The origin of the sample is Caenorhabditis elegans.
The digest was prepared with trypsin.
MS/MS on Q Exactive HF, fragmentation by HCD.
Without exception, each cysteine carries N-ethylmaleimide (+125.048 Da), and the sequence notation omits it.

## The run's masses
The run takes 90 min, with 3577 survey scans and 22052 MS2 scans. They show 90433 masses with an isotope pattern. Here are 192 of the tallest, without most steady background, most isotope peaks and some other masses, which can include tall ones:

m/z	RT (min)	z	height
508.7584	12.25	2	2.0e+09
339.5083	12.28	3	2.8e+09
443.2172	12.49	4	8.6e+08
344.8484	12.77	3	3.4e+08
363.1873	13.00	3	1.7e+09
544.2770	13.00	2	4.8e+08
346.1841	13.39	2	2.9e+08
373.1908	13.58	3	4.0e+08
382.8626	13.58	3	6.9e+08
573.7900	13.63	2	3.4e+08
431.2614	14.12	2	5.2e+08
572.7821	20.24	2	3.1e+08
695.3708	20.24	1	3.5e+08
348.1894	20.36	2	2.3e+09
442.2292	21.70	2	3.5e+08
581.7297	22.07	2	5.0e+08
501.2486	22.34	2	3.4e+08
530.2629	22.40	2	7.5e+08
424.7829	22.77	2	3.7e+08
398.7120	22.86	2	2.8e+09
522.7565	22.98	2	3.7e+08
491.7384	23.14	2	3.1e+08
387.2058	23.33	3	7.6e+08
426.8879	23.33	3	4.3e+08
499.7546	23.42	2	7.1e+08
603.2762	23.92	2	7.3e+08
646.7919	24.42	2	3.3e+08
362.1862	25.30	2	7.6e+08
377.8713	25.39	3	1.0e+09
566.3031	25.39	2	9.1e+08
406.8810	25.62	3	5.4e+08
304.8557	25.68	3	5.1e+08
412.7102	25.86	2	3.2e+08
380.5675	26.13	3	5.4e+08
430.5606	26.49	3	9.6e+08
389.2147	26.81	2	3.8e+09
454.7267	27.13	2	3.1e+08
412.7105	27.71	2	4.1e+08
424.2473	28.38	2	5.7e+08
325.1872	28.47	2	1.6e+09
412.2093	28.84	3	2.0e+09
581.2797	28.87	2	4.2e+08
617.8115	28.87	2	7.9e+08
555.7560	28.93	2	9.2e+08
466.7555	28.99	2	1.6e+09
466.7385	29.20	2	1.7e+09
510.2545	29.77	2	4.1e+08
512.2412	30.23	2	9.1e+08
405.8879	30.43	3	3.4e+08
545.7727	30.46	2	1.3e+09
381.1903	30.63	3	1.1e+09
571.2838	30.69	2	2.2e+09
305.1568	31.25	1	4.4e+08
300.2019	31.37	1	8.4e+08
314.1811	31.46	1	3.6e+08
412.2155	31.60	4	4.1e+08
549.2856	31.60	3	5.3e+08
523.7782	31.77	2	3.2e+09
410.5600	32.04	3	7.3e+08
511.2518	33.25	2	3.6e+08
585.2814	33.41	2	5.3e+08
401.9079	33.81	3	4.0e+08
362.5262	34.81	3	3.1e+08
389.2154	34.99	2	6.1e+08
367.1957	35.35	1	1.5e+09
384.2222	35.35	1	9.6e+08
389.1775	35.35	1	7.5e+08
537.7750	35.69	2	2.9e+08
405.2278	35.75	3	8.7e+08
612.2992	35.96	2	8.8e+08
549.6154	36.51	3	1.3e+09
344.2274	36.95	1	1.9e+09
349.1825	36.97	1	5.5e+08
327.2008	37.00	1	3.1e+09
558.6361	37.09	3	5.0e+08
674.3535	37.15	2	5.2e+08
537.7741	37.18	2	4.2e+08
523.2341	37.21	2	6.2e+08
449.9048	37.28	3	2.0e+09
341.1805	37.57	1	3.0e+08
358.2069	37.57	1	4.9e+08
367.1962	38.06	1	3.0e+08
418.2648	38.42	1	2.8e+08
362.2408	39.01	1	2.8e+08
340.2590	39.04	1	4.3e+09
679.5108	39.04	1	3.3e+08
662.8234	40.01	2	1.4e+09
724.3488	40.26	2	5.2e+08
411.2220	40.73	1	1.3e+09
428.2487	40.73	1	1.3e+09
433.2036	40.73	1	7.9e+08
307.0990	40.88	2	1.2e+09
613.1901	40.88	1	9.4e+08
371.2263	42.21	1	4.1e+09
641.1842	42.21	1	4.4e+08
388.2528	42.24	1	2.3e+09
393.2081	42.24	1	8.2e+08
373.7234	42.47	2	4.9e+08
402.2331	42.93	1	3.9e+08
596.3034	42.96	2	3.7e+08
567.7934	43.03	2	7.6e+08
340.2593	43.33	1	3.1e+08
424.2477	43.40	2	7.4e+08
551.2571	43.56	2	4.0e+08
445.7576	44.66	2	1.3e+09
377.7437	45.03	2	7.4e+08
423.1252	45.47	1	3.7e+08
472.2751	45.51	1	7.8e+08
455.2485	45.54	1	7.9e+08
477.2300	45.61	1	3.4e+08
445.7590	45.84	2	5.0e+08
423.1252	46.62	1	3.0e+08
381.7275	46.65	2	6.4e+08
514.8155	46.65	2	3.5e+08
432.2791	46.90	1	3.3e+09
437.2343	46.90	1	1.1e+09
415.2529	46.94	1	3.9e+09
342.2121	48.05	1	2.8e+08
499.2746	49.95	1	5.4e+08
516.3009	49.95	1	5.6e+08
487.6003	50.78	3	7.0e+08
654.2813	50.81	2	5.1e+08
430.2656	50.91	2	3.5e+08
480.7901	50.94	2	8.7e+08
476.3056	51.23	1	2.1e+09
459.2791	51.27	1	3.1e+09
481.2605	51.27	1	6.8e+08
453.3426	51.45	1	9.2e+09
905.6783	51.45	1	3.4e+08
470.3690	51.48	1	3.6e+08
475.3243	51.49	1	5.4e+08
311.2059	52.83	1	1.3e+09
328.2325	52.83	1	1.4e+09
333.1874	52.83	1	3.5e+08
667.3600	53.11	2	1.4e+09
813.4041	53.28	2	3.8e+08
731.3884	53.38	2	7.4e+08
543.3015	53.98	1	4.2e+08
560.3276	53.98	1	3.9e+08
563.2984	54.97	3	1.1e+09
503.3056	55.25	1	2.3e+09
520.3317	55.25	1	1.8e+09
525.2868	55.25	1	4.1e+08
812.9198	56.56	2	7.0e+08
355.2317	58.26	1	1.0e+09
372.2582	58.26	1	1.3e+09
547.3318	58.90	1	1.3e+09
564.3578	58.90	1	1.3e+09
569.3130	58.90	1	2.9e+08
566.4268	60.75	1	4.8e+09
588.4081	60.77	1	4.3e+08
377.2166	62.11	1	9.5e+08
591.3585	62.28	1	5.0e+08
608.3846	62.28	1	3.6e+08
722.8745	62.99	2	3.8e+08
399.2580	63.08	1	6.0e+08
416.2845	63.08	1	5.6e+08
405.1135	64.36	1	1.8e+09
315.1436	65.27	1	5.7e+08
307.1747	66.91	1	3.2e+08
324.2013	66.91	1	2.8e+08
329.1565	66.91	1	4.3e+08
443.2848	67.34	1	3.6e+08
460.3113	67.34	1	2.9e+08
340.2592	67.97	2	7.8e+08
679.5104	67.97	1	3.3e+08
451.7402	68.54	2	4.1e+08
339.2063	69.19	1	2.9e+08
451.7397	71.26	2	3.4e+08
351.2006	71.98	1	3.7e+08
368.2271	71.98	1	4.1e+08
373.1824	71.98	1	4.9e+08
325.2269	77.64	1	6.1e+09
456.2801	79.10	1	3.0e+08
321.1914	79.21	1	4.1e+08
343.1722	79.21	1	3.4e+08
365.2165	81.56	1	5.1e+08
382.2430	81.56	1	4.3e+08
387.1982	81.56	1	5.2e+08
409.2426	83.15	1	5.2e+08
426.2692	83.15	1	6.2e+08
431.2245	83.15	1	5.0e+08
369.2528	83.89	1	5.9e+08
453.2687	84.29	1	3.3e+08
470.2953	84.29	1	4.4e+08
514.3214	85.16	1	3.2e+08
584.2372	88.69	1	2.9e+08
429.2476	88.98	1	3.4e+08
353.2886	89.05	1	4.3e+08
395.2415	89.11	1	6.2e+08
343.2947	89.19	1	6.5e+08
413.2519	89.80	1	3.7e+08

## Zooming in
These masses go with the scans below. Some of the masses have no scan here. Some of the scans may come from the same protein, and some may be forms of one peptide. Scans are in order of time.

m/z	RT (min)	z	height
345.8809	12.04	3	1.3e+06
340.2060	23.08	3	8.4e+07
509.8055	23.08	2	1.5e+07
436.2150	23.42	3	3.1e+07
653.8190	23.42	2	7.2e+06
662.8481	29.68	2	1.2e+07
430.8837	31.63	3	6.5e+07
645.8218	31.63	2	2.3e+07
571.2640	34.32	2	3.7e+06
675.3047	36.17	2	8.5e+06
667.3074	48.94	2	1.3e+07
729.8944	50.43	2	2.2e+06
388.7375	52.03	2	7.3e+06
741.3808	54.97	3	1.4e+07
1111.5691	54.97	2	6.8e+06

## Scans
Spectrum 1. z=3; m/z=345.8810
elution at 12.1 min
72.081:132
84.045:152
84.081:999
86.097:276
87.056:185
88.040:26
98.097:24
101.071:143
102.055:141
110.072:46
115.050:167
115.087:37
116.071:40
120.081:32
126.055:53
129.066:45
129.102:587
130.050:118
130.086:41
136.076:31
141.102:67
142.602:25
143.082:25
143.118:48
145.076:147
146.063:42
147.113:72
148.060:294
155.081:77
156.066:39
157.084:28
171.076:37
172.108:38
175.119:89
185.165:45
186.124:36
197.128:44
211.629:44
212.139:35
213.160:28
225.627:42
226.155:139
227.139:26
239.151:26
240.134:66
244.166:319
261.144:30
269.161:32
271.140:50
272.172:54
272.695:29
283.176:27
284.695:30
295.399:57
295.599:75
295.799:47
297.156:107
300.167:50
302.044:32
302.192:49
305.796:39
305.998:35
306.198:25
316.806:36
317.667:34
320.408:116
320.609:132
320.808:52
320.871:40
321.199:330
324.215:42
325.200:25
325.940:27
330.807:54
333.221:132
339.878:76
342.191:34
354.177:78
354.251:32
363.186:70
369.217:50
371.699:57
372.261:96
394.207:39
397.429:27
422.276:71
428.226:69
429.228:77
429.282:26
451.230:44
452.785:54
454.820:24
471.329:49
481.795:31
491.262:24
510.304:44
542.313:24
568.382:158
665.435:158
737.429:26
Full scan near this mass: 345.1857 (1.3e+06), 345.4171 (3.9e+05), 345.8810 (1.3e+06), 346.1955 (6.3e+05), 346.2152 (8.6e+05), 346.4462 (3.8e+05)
Proposed sequence: QK(gg)PPVKPK - 99%
Fragment assignments:
- 84.081: imm K-NH3
- 129.102: y1-H2O
- 244.166: y2
- 568.382: y5
- 665.435: y6
- 84.045: imm Q-NH3
- 101.071: a1
- 226.155: y2-H2O
- 72.081: imm V
- 333.221: y6^2
- 372.261: y3
- 354.177: b2-NH3
- 339.878: parent-H2O^3
- 147.113: y1
- 471.329: y4
- 451.230: b3-NH3
- 225.627: b3-H2O^2
- 130.086: y1-NH3
- 354.251: y3-H2O
- 284.695: y5^2
- 227.139: y2-NH3

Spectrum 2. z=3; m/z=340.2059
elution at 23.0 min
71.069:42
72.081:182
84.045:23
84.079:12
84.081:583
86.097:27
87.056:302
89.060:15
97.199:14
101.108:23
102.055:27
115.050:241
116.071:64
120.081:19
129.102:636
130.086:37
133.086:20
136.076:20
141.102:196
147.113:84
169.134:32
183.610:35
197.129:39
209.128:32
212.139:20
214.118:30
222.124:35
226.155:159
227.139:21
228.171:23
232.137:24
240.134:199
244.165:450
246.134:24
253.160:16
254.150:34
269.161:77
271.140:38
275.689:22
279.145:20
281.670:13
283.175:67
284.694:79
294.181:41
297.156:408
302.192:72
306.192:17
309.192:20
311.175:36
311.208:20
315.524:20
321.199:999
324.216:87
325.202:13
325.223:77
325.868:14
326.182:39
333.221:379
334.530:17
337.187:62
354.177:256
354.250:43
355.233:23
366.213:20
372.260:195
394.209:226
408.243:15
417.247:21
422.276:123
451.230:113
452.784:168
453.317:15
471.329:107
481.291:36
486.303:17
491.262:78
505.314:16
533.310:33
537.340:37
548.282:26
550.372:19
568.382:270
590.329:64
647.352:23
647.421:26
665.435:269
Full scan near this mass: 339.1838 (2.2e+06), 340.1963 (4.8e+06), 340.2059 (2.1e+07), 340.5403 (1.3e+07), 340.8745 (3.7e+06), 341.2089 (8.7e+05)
Against scan 1, this peptide measures about 17.03 Da lighter. Shared peaks include that scan's y1, y2, y3, y4, y5, y5^2, y6 and y6^2.
Proposed sequence: (pyro)-QK(gg)PPVKPK - 99%
Fragment assignments:
- 129.102: y1-H2O
- 84.081: imm K-NH3
- 244.165: y2
- 333.221: y6^2
- 568.382: y5
- 665.435: y6
- 354.177: b2
- 372.260: y3
- 72.081: imm V
- 226.155: y2-H2O
- 422.276: int PPVK
- 451.230: b3
- 471.329: y4
- 147.113: y1
- 284.694: y5^2
- 325.223: int PVK
- 354.250: y3-H2O
- 294.181: int PPV
- 326.182: a2
- 130.086: y1-NH3
- 548.282: b4
- 647.352: b5
- 101.108: imm K
- 84.045: a1
- 355.233: y3-NH3
- 227.139: y2-NH3
- 334.530: parent-NH3^3
- 453.317: y4-H2O

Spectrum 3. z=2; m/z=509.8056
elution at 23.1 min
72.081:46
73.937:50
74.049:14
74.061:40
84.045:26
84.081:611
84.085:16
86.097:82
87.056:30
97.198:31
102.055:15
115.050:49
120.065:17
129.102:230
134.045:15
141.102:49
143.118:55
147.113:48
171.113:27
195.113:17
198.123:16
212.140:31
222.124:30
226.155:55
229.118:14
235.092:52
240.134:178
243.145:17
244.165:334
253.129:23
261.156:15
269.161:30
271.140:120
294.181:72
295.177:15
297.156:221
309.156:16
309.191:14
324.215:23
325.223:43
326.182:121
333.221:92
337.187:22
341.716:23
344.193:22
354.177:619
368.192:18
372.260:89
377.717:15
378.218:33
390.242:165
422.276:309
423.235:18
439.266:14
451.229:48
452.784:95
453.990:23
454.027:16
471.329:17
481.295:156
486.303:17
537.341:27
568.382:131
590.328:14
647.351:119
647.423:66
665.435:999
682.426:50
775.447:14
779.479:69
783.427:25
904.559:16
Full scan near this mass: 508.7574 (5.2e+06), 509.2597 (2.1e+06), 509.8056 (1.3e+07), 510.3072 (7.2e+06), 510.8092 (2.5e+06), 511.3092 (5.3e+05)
The same neutral mass as scan 2, in a different charge state and at about the same time. Recurring here: scan 2's b5, y1, y2, y3, y4, y5, y6 and y6^2.
Proposed sequence: (pyro)-QK(gg)PPVKPK - 99%
Fragment assignments:
- 665.435: y6
- 354.177: b2
- 84.081: imm K-NH3
- 244.165: y2
- 422.276: int PPVK
- 129.102: y1-H2O
- 568.382: y5
- 326.182: a2
- 647.351: b5
- 333.221: y6^2
- 372.260: y3
- 294.181: int PPV
- 226.155: y2-H2O
- 147.113: y1
- 451.229: b3
- 72.081: imm V
- 325.223: int PVK
- 84.045: a1
- 423.235: a3
- 195.113: int PP
- 471.329: y4
- 775.447: b6

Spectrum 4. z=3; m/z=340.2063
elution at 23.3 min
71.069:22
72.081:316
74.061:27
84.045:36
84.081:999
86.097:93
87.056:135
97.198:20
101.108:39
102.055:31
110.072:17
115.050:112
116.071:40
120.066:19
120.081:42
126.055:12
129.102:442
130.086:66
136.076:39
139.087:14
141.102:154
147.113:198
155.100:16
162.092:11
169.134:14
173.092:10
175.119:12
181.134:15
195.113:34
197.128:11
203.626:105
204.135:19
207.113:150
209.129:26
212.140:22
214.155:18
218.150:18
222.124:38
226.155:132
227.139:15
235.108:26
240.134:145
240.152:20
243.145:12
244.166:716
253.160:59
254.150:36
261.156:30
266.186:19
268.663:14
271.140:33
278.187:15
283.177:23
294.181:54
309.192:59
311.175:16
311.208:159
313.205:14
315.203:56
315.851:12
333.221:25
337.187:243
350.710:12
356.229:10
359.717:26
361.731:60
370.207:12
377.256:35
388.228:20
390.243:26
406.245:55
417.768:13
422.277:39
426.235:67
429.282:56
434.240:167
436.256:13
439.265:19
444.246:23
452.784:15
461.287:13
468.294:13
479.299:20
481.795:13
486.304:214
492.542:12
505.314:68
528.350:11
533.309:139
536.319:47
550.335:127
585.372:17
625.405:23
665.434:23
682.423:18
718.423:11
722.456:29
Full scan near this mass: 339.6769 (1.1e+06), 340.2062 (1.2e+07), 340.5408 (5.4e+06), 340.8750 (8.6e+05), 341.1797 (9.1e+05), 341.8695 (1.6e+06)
Proposed sequence: (pyro)-QKPPVK(gg)PK - 99%
Fragment assignments:
- 84.081: imm K-NH3
- 244.166: y2
- 129.102: y1-H2O
- 72.081: imm V
- 337.187: b3
- 486.304: y3
- 147.113: y1
- 434.240: b4
- 240.134: b2
- 533.309: b5
- 226.155: y2-H2O
- 505.314: a5
- 130.086: y1-NH3
- 309.192: a3
- 406.245: a4
- 294.181: int PPV
- 536.319: int PPVK(gg)
- 422.277: int KPPV
- 101.108: imm K
- 222.124: b2-H2O
- 84.045: a1
- 74.061: y1^2
- 390.243: y6^2
- 212.140: a2
- 388.228: b6^2
- 439.265: int PVK(gg)
- 682.423: y5
- 585.372: y4
- 227.139: y2-NH3
- 468.294: y3-H2O

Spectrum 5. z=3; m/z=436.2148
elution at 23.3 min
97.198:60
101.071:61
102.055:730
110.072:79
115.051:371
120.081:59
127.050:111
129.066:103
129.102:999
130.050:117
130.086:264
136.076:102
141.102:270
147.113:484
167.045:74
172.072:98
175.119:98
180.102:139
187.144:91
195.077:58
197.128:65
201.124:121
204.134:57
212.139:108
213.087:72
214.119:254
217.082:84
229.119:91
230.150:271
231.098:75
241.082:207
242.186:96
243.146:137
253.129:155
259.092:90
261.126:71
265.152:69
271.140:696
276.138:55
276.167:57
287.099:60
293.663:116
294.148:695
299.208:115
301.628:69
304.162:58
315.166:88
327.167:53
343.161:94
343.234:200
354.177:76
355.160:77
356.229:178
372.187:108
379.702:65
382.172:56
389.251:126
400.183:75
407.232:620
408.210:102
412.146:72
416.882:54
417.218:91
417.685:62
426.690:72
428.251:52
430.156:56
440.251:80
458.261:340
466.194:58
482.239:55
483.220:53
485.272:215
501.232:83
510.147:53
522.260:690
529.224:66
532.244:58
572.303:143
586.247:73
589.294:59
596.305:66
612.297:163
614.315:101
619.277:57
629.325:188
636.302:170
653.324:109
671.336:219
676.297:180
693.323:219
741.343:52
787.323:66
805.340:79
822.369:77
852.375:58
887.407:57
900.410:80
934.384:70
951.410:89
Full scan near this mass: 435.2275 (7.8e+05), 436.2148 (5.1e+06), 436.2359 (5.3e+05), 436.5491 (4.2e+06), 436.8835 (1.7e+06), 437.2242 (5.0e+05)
Proposed sequence: LK(gg)EEGNDLM(ox)K - 99%
Fragment assignments:
- 129.102: y1-H2O
- 102.055: imm E
- 294.148: y2
- 522.260: y4
- 407.232: y3
- 147.113: y1
- 458.261: y4-CH4SO
- 230.150: y2-CH4SO
- 130.086: y1-NH3
- 671.336: b5
- 693.323: y6
- 485.272: b3
- 343.234: y3-CH4SO
- 629.325: y6-CH4SO
- 676.297: y6-NH3
- 356.229: b2
- 636.302: y5
- 572.303: y5-CH4SO
- 653.324: b5-H2O
- 614.315: b4
- 343.161: int NDL
- 951.410: y8
- 501.232: int K(gg)EE
- 900.410: b7
- 805.340: y7-NH3
- 822.369: y7
- 400.183: int GNDL
- 934.384: y8-NH3
- 596.305: b4-H2O
- 287.099: int GND
- 619.277: y5-NH3
- 887.407: y8-CH4SO
- 430.156: int EEGN
- 276.138: y2-H2O
- 327.167: b5-H2O^2
- 483.220: int K(gg)EE-H2O

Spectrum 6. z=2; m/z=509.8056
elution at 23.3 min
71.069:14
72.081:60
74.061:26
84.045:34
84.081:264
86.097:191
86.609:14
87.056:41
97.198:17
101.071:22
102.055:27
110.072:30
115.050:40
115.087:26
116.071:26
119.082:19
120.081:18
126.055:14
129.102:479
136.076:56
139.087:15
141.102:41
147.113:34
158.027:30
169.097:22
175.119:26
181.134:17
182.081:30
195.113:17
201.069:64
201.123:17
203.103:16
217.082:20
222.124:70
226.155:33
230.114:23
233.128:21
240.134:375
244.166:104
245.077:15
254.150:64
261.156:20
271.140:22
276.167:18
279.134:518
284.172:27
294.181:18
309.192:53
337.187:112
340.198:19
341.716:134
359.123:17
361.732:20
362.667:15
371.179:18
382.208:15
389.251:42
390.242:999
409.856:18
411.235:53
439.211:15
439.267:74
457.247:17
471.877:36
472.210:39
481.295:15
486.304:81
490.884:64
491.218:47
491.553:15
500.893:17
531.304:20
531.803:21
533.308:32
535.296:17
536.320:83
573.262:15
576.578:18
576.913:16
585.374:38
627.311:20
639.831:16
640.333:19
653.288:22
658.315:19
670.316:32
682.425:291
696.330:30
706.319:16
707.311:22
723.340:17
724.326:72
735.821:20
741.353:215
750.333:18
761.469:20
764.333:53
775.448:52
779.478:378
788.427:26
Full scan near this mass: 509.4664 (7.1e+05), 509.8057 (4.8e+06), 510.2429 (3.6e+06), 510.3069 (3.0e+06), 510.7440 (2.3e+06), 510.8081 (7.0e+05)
The same precursor as scan 3 and at about the same time. A modification may sit on another residue here, which would move the fragments between the two sites. Shared peaks include that scan's b6, y1 and y2.
Proposed sequence: (pyro)-QKPPVK(gg)PK - 98%
Fragment assignments:
- 390.242: y6^2
- 129.102: y1-H2O
- 779.478: y6
- 240.134: b2
- 682.425: y5
- 84.081: imm K-NH3
- 341.716: y5^2
- 337.187: b3
- 244.166: y2
- 536.320: int PPVK(gg)
- 486.304: y3
- 439.267: int PVK(gg)
- 222.124: b2-H2O
- 72.081: imm V
- 309.192: a3
- 775.448: b6
- 585.374: y4
- 147.113: y1
- 84.045: a1
- 226.155: y2-H2O
- 533.308: b5
- 101.071: imm Q
- 340.198: int K(gg)P
- 294.181: int PPV
- 195.113: int PP

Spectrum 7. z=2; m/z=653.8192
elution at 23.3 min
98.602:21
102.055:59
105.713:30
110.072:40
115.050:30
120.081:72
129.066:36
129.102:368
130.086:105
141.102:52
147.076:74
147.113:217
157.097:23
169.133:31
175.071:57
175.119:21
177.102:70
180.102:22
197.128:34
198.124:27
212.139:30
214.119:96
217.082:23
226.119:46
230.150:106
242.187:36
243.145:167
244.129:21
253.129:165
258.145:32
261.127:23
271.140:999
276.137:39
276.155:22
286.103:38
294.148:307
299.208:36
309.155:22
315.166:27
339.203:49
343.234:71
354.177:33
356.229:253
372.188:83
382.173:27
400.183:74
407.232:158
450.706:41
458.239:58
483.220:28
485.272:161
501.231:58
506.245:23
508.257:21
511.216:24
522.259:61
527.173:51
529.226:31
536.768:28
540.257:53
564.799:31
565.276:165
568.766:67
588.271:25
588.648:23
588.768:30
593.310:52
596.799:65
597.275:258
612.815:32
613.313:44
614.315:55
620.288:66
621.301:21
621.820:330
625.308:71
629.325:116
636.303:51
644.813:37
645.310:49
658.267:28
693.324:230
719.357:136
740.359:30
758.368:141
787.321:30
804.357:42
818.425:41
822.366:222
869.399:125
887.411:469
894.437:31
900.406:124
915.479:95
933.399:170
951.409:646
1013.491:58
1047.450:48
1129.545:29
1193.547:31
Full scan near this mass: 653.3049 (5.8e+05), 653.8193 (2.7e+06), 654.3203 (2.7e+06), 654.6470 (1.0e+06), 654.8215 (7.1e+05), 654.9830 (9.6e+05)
The same neutral mass as scan 5, in a different charge state and at about the same time. The peaks in common include scan 5's y1, y2, y3, y4, y5, y6, y7 and y8.
Proposed sequence: LK(gg)EEGNDLM(ox)K - 99%
Fragment assignments:
- 951.409: y8
- 887.411: y8-CH4SO
- 129.102: y1-H2O
- 621.820: parent-CH4SO^2
- 294.148: y2
- 597.275: y9^2
- 356.229: b2
- 693.324: y6
- 822.366: y7
- 147.113: y1
- 933.399: y8-H2O
- 565.276: y9-CH4SO^2
- 485.272: b3
- 407.232: y3
- 758.368: y7-CH4SO
- 900.406: b7
- 629.325: y6-CH4SO
- 230.150: y2-CH4SO
- 130.086: y1-NH3
- 400.183: int GNDL
- 343.234: y3-CH4SO
- 522.259: y4
- 102.055: imm E
- 1013.491: b8
- 501.231: int K(gg)EE
- 614.315: b4
- 636.303: y5
- 339.203: b2-NH3
- 645.310: parent-NH3^2
- 804.357: y7-H2O
- 450.706: b7^2
- 276.137: y2-H2O
- 644.813: parent-H2O^2
- 1193.547: y9
- 588.768: y9-NH3^2
- 1129.545: y9-CH4SO
- 483.220: int K(gg)EE-H2O
- 588.271: y9-H2O^2

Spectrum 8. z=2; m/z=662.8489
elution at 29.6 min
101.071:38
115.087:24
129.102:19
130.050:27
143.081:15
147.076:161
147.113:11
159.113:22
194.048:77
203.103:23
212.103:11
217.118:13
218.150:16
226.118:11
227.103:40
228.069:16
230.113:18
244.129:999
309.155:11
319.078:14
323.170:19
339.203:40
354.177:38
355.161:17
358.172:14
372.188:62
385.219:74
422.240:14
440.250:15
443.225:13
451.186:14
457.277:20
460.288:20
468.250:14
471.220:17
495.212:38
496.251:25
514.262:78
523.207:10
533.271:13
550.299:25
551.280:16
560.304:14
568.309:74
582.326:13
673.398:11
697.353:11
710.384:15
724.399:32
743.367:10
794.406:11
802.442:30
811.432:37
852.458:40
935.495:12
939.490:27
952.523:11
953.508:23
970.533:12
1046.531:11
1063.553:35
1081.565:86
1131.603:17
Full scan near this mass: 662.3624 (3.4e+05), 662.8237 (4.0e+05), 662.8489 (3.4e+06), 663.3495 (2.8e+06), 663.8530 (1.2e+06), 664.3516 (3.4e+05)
Proposed sequence: AAK(gg)EPLQTQPQ - 99%
Fragment assignments:
- 244.129: y2
- 147.076: y1
- 1081.565: b9
- 514.262: b4
- 568.309: int PLQTQ
- 385.219: b3
- 372.188: y3
- 852.458: b7
- 227.103: y2-NH3
- 339.203: int PLQ
- 101.071: imm Q
- 354.177: y3-H2O
- 811.432: y7
- 1063.553: b9-H2O
- 724.399: b6
- 130.050: y1-NH3
- 496.251: b4-H2O
- 115.087: a2
- 953.508: b8
- 230.113: int QT
- 355.161: y3-NH3
- 440.250: int PLQT
- 143.081: b2
- 468.250: b8-H2O^2
- 358.172: int QTQ
- 582.326: int K(gg)EPL
- 443.225: int AK(gg)E
- 935.495: b8-H2O
- 697.353: y6-NH3
- 226.118: y2-H2O
- 212.103: int QT-H2O
- 794.406: y7-NH3

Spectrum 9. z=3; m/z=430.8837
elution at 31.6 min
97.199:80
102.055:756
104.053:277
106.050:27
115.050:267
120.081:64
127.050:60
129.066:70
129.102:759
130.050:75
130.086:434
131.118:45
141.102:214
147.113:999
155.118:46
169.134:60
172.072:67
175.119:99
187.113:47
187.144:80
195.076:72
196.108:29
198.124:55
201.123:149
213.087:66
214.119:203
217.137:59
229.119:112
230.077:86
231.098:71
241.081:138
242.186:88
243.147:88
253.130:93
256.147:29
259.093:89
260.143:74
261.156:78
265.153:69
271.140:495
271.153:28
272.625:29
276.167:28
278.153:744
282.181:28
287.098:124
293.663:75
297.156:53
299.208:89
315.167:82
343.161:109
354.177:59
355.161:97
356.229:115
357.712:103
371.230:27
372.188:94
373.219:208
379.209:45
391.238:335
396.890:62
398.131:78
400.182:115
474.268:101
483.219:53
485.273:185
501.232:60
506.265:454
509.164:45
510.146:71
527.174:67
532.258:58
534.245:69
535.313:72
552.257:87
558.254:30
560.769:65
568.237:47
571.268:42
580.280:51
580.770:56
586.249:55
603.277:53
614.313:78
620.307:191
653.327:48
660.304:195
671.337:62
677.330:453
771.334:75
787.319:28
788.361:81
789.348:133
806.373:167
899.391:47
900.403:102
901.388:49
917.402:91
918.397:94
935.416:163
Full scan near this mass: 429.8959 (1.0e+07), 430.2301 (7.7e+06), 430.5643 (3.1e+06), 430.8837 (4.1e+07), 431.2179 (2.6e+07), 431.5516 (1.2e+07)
Against scan 5, this peptide measures about 15.99 Da lighter. Recurring here: that scan's b2, b3, b4, b5, b7 and y1. Moved by the same mass: that scan's y2 to 278.153, y3 to 391.238, y4 to 506.265, y5 to 620.307, y6 to 677.330.
Proposed sequence: LK(gg)EEGNDLMK - 99%
Fragment assignments:
- 147.113: y1
- 129.102: y1-H2O
- 102.055: imm E
- 278.153: y2
- 506.265: y4
- 677.330: y6
- 130.086: y1-NH3
- 391.238: y3
- 104.053: imm M
- 660.304: y6-NH3
- 620.307: y5
- 485.273: b3
- 806.373: y7
- 935.416: y8
- 201.123: int DL-CO
- 241.081: int EE-H2O
- 789.348: y7-NH3
- 287.098: int GND
- 400.182: int GNDL
- 356.229: b2
- 229.119: int DL
- 343.161: int NDL
- 900.403: b7
- 372.188: int K(gg)E
- 917.402: y8-H2O
- 259.093: int EE
- 230.077: int ND
- 788.361: y7-H2O
- 614.313: b4
- 260.143: y2-H2O
- 231.098: int EE-CO
- 172.072: int GN
- 671.337: b5
- 501.232: int K(gg)EE
- 354.177: int K(gg)E-H2O
- 580.770: y9-NH3^2
- 483.219: int K(gg)EE-H2O
- 603.277: y5-NH3
- 580.280: y9-H2O^2
- 653.327: b5-H2O
- 558.254: int K(gg)EEG

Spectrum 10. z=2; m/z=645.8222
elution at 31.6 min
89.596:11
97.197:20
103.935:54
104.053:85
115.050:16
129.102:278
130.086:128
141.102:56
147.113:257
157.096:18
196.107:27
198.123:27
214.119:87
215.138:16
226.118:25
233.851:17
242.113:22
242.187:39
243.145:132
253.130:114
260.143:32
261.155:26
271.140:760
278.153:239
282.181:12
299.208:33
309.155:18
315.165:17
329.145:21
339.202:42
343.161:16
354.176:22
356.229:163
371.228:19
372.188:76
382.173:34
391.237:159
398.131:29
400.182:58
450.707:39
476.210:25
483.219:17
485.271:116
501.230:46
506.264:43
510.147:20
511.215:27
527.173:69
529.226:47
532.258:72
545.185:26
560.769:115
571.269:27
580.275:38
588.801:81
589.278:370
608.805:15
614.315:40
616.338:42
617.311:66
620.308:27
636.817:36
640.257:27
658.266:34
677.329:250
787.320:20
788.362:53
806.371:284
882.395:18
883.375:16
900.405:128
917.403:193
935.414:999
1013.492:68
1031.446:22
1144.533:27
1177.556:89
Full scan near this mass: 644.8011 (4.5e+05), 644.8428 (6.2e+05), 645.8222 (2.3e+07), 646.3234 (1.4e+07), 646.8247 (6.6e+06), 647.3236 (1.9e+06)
The same neutral mass as scan 9, in a different charge state and at about the same time. Recurring here: that scan's y1, y2, y3, y4, y5, y6, y7 and y8.
Proposed sequence: LK(gg)EEGNDLMK - 99%
Fragment assignments:
- 935.414: y8
- 589.278: y9^2
- 806.371: y7
- 129.102: y1-H2O
- 147.113: y1
- 677.329: y6
- 278.153: y2
- 917.403: y8-H2O
- 356.229: b2
- 391.237: y3
- 900.405: b7
- 130.086: y1-NH3
- 485.271: b3
- 1177.556: y9
- 104.053: imm M
- 372.188: int K(gg)E
- 1013.492: b8
- 400.182: int GNDL
- 788.362: y7-H2O
- 501.230: int K(gg)EE
- 506.264: y4
- 339.202: b2-NH3
- 614.315: b4
- 450.707: b7^2
- 580.275: y9-H2O^2
- 636.817: parent-H2O^2
- 260.143: y2-H2O
- 1144.533: b9
- 620.308: y5
- 354.176: int K(gg)E-H2O
- 882.395: b7-H2O
- 483.219: int K(gg)EE-H2O
- 883.375: b7-NH3
- 343.161: int NDL

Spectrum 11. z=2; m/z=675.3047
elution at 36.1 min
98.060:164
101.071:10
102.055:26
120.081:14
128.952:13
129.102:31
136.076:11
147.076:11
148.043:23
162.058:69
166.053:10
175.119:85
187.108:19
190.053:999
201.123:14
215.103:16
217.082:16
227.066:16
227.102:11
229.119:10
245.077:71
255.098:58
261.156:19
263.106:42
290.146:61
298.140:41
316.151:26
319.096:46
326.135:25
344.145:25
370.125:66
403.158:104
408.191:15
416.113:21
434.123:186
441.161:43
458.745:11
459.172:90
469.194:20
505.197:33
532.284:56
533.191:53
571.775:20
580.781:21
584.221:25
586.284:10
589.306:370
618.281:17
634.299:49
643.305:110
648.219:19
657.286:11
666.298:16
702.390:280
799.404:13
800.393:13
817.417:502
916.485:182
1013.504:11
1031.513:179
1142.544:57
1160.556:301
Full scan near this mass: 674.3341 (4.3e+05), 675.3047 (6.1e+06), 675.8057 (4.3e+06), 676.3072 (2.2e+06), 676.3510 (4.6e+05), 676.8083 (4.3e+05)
Proposed sequence: (ac)-M(ox)EDVDLGK(gg)DR - 99%
Fragment assignments:
- 190.053: b1
- 817.417: y6
- 589.306: y4
- 1160.556: y9
- 702.390: y5
- 434.123: b3
- 916.485: y7
- 1031.513: y8
- 643.305: parent-CH4SO^2
- 459.172: int EDVD
- 175.119: y1
- 245.077: int ED
- 162.058: a1
- 370.125: b3-CH4SO
- 290.146: y2
- 255.098: b2-CH4SO
- 1142.544: y9-H2O
- 532.284: y3
- 533.191: b4
- 319.096: b2
- 505.197: a4
- 102.055: imm E
- 344.145: int EDV
- 584.221: b5-CH4SO
- 326.135: int EDV-H2O
- 580.781: y9^2
- 416.113: b3-H2O
- 469.194: b4-CH4SO
- 571.775: y9-H2O^2
- 648.219: b5
- 187.108: int DV-CO
- 215.103: int DV
- 666.298: parent-H2O^2
- 217.082: int ED-CO
- 227.066: int ED-H2O
- 201.123: int DL-CO
- 800.393: y6-NH3
- 799.404: y6-H2O
- 1013.504: y8-H2O
- 458.745: y7^2
- 229.119: int DL

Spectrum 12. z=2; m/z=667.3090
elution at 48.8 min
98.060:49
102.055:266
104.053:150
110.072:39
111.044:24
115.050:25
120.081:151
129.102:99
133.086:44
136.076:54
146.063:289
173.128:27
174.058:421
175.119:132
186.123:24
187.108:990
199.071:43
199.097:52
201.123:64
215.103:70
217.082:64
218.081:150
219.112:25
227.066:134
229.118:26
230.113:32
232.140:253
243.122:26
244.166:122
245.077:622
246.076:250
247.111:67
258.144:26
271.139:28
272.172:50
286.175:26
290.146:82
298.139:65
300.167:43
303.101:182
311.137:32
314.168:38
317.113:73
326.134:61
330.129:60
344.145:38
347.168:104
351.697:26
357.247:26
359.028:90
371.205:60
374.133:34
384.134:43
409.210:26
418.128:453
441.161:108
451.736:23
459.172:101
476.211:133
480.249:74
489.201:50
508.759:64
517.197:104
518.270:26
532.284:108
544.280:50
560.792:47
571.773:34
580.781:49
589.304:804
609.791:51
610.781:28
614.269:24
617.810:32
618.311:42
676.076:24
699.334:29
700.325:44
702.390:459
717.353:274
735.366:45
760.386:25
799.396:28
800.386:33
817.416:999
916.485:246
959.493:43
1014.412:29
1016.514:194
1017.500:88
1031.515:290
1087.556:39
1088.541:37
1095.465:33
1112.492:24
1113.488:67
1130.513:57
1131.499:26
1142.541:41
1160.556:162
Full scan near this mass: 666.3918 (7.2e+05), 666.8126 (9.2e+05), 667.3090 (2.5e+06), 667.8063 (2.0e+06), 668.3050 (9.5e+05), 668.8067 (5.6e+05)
Compared with scan 11, the neutral mass is about 15.99 Da lighter. The peaks in common include scan 11's y3, y4, y5, y6, y7, y8, y9 and y9^2. Moved by the same mass: that scan's b1 to 174.058, b2 to 303.101, b3 to 418.128, b4 to 517.197.
Proposed sequence: (ac)-MEDVDLGK(gg)DR - 99%
Fragment assignments:
- 817.416: y6
- 187.108: int DV-CO
- 589.304: y4
- 245.077: int ED
- 702.390: y5
- 418.128: b3
- 174.058: b1
- 1031.515: y8
- 146.063: a1
- 102.055: imm E
- 916.485: y7
- 303.101: b2
- 1160.556: y9
- 104.053: imm M
- 227.066: int ED-H2O
- 175.119: y1
- 532.284: y3
- 517.197: b4
- 459.172: int EDVD
- 290.146: y2
- 215.103: int DV
- 201.123: int DL-CO
- 217.082: int ED-CO
- 326.134: int EDV-H2O
- 330.129: int DVD
- 272.172: int GK(gg)-CO
- 489.201: a4
- 580.781: y9^2
- 300.167: int GK(gg)
- 1142.541: y9-H2O
- 344.145: int EDV
- 571.773: y9-H2O^2
- 800.386: y6-NH3
- 409.210: y6^2
- 229.118: int DL
- 351.697: y5^2

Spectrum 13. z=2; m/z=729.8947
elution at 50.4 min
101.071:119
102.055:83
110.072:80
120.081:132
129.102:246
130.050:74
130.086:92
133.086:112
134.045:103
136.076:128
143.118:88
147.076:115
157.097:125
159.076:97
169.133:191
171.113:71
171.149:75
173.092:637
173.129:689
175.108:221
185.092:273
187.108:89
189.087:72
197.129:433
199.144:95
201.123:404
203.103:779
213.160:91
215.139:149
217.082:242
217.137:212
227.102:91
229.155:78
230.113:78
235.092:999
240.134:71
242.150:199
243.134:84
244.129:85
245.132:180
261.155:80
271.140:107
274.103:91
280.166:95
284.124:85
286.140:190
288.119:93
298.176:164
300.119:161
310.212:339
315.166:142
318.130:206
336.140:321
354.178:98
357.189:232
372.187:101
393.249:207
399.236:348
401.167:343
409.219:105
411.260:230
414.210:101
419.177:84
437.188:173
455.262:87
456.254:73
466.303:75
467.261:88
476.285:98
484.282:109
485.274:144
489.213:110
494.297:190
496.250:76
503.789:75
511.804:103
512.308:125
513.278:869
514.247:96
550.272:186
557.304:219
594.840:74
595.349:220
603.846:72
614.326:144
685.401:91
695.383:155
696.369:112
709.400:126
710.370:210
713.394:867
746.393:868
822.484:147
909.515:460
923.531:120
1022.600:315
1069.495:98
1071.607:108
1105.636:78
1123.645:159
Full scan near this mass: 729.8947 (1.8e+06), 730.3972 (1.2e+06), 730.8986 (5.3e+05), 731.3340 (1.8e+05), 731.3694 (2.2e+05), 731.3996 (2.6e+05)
Proposed sequence: TVNK(gg)GVPVLTTTD - 99%
Fragment assignments:
- 235.092: y2
- 513.278: int VNK(gg)G
- 746.393: y7
- 713.394: b6
- 173.129: a2
- 909.515: b8
- 201.123: b2
- 399.236: int K(gg)GV
- 310.212: int PVL
- 336.140: y3
- 1022.600: b9
- 217.082: y2-H2O
- 411.260: int PVLT
- 557.304: b4
- 318.130: y3-H2O
- 550.272: y5
- 437.188: y4
- 1123.645: b10
- 695.383: b6-H2O
- 614.326: b5
- 315.166: b3
- 512.308: int PVLTT
- 696.369: b6-NH3
- 511.804: b9^2
- 134.045: y1
- 414.210: int NK(gg)G
- 685.401: a6
- 455.262: b8^2
- 419.177: y4-H2O
- 1105.636: b10-H2O
- 456.254: int VNK(gg)
- 603.846: b11-H2O^2

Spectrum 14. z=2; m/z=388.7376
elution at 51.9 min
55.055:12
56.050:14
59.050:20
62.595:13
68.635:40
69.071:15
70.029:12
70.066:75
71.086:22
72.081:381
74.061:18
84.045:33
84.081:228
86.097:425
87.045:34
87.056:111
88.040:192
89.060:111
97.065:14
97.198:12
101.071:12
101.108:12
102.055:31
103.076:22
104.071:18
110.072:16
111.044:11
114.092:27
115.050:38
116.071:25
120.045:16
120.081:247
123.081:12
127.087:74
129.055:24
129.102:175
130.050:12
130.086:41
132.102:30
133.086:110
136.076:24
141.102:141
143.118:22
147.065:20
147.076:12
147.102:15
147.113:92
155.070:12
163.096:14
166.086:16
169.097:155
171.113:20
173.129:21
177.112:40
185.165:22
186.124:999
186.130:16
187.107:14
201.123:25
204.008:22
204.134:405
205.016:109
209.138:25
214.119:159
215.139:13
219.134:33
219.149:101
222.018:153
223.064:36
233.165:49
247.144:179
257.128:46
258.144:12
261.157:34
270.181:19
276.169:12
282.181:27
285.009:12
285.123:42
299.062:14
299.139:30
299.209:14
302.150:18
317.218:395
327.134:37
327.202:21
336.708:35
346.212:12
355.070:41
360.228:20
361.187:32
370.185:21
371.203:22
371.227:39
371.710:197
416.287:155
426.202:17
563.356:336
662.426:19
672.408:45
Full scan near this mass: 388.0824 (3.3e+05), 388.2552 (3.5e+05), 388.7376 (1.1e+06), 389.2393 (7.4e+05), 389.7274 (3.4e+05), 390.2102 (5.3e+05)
Proposed sequence: NVFVIGK - 99%
Fragment assignments:
- 186.124: a2
- 86.097: imm L/I
- 204.134: y2
- 317.218: y3
- 72.081: imm V
- 563.356: y5
- 120.081: imm F
- 84.081: imm K-NH3
- 247.144: int VF
- 129.102: y1-H2O
- 214.119: b2
- 416.287: y4
- 87.056: a1
- 219.149: int VF-CO
- 147.113: y1
- 130.086: y1-NH3
- 361.187: b3
- 282.181: y5^2
- 143.118: int IG-CO
- 171.113: int IG
- 360.228: int FVI
- 270.181: int VIG
- 662.426: y6
- 299.209: y3-H2O
- 187.107: y2-NH3
- 346.212: int VFV
- 101.108: imm K

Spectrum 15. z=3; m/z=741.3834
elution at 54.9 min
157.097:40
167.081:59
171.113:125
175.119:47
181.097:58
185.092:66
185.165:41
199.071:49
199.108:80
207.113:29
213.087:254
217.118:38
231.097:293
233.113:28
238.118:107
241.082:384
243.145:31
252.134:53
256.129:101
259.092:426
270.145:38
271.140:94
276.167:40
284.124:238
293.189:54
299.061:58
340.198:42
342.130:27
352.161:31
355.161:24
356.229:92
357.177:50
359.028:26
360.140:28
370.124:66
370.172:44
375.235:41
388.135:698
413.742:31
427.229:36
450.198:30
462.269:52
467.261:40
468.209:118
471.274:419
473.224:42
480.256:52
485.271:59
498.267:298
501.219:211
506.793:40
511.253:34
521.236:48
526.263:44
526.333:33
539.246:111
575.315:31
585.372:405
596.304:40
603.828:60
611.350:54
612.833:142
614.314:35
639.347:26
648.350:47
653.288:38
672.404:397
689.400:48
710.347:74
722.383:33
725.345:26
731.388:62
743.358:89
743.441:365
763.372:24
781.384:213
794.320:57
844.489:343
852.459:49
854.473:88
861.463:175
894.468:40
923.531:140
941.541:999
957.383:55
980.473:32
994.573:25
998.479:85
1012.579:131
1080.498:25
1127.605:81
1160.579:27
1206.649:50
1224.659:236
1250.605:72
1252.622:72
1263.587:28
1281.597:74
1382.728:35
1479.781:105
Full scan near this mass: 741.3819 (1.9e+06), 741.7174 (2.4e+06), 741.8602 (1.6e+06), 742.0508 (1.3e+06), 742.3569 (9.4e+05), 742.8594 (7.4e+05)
Proposed sequence: (ac)-SEEIK(gg)PSAPDAPTASPIVTR - 99%
Fragment assignments:
- 941.541: y9
- 388.135: b3
- 259.092: b2
- 471.274: y9^2
- 585.372: y5
- 672.404: y6
- 241.082: b2-H2O
- 743.441: y7
- 844.489: y8
- 498.267: int K(gg)PSA
- 231.097: a2
- 213.087: int PD
- 284.124: int APD
- 1224.659: y12
- 501.219: b4
- 861.463: y16^2
- 612.833: y12^2
- 923.531: y9-H2O
- 1012.579: y10
- 171.113: int PT-CO
- 468.209: int PSAPD
- 539.246: int PSAPDA
- 238.118: int PSA-H2O
- 1479.781: y15
- 256.129: int PSA
- 356.229: int IK(gg)
- 743.358: b5
- 998.479: b8
- 1127.605: y11
- 199.108: int PT
- 1281.597: b11
- 185.092: int PS
- 370.124: b3-H2O
- 731.388: y15-H2O^2
- 603.828: y12-H2O^2
- 167.081: int PS-H2O
- 485.271: int EIK(gg)
- 181.097: int PT-H2O
- 293.189: y5^2
- 252.134: int APT-H2O
- 462.269: y9-H2O^2
- 1206.649: y12-H2O
- 357.177: int PTAS
- 852.459: y16-H2O^2
- 175.119: y1
- 648.350: y13^2
- 340.198: int K(gg)P
- 473.224: a4
- 375.235: y3
- 157.097: int PS-CO
- 506.793: y10^2
- 276.167: y2
- 467.261: int EIK(gg)-H2O
- 270.145: int APT
- 427.229: int K(gg)PS
- 1382.728: y14
- 614.314: int EEIK(gg)
- 980.473: b8-H2O
- 413.742: y8-H2O^2
- 1263.587: b11-H2O
- 360.140: a3
- 725.345: b5-H2O
- 639.347: y13-H2O^2
- 994.573: y10-H2O
- 355.161: int APDA

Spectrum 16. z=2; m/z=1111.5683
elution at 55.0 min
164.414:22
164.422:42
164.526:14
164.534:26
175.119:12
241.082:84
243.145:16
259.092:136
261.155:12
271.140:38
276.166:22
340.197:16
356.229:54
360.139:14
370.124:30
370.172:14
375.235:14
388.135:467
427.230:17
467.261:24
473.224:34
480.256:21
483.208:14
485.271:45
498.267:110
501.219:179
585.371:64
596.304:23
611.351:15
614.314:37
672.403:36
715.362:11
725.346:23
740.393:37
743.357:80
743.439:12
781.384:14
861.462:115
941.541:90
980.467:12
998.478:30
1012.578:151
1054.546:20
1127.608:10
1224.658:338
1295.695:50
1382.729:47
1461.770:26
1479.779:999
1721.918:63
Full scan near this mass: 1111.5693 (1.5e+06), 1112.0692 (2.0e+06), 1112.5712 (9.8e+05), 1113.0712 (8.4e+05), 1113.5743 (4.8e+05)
The same neutral mass as scan 15, at another charge and at about the same time. Shared peaks include scan 15's y7, y9, y10, y11, y12, y14, y15 and y16^2.
Proposed sequence: (ac)-SEEIK(gg)PSAPDAPTASPIVTR - 99%
Fragment assignments:
- 1479.779: y15
- 388.135: b3
- 1224.658: y12
- 501.219: b4
- 1012.578: y10
- 259.092: b2
- 861.462: y16^2
- 498.267: int K(gg)PSA
- 941.541: y9
- 241.082: b2-H2O
- 743.357: b5
- 585.371: y5
- 1721.918: y16
- 356.229: int IK(gg)
- 1295.695: y13
- 1382.729: y14
- 485.271: int EIK(gg)
- 740.393: y15^2
- 614.314: int EEIK(gg)
- 672.403: y6
- 473.224: a4
- 370.124: b3-H2O
- 998.478: b8
- 1461.770: y15-H2O
- 467.261: int EIK(gg)-H2O
- 725.346: b5-H2O
- 276.166: y2
- 427.230: int K(gg)PS
- 340.197: int K(gg)P
- 375.235: y3
- 360.139: a3
- 483.208: b4-H2O
- 175.119: y1
- 980.467: b8-H2O
- 743.439: y7
- 715.362: a5
- 1127.608: y11

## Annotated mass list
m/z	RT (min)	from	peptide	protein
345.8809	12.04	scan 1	QK(gg)PPVKPK	AC3.5
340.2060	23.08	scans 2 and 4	(pyro)-QK(gg)PPVKPK	AC3.5
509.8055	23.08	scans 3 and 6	(pyro)-QK(gg)PPVKPK	AC3.5
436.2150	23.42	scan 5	LK(gg)EEGNDLM(ox)K	sgt-1
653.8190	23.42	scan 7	LK(gg)EEGNDLM(ox)K	sgt-1
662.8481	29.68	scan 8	AAK(gg)EPLQTQPQ	AC3.5
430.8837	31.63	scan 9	LK(gg)EEGNDLMK	sgt-1
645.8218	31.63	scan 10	LK(gg)EEGNDLMK	sgt-1
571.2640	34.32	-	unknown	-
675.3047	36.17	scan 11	(ac)-M(ox)EDVDLGK(gg)DR	AC3.5
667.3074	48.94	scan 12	(ac)-MEDVDLGK(gg)DR	AC3.5
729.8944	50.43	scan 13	TVNK(gg)GVPVLTTTD	rps-4
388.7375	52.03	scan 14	NVFVIGK	rps-4
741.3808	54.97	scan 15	(ac)-SEEIK(gg)PSAPDAPTASPIVTR	sgt-1
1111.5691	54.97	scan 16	(ac)-SEEIK(gg)PSAPDAPTASPIVTR	sgt-1

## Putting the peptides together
- Scans 1, 2, 3, 4, 6, 8, 11 and 12: 3 peptides of Aminopeptidase-like protein AC3.5 (AC3.5, Q17405). These scans cover residues 1-10, 40-50 and 63-70 of its 1090 residues.
- Scans 5, 7, 9, 10, 15 and 16: 2 peptides of SGTA homodimerisation domain-containing protein (sgt-1, Q21746). These scans cover residues 2-21 and 108-117 of its 337 residues.
- Scans 13 and 14: 2 peptides of Small ribosomal subunit protein eS4 (rps-4, Q9N3X2). These scans cover residues 130-142 and 223-229 of its 259 residues.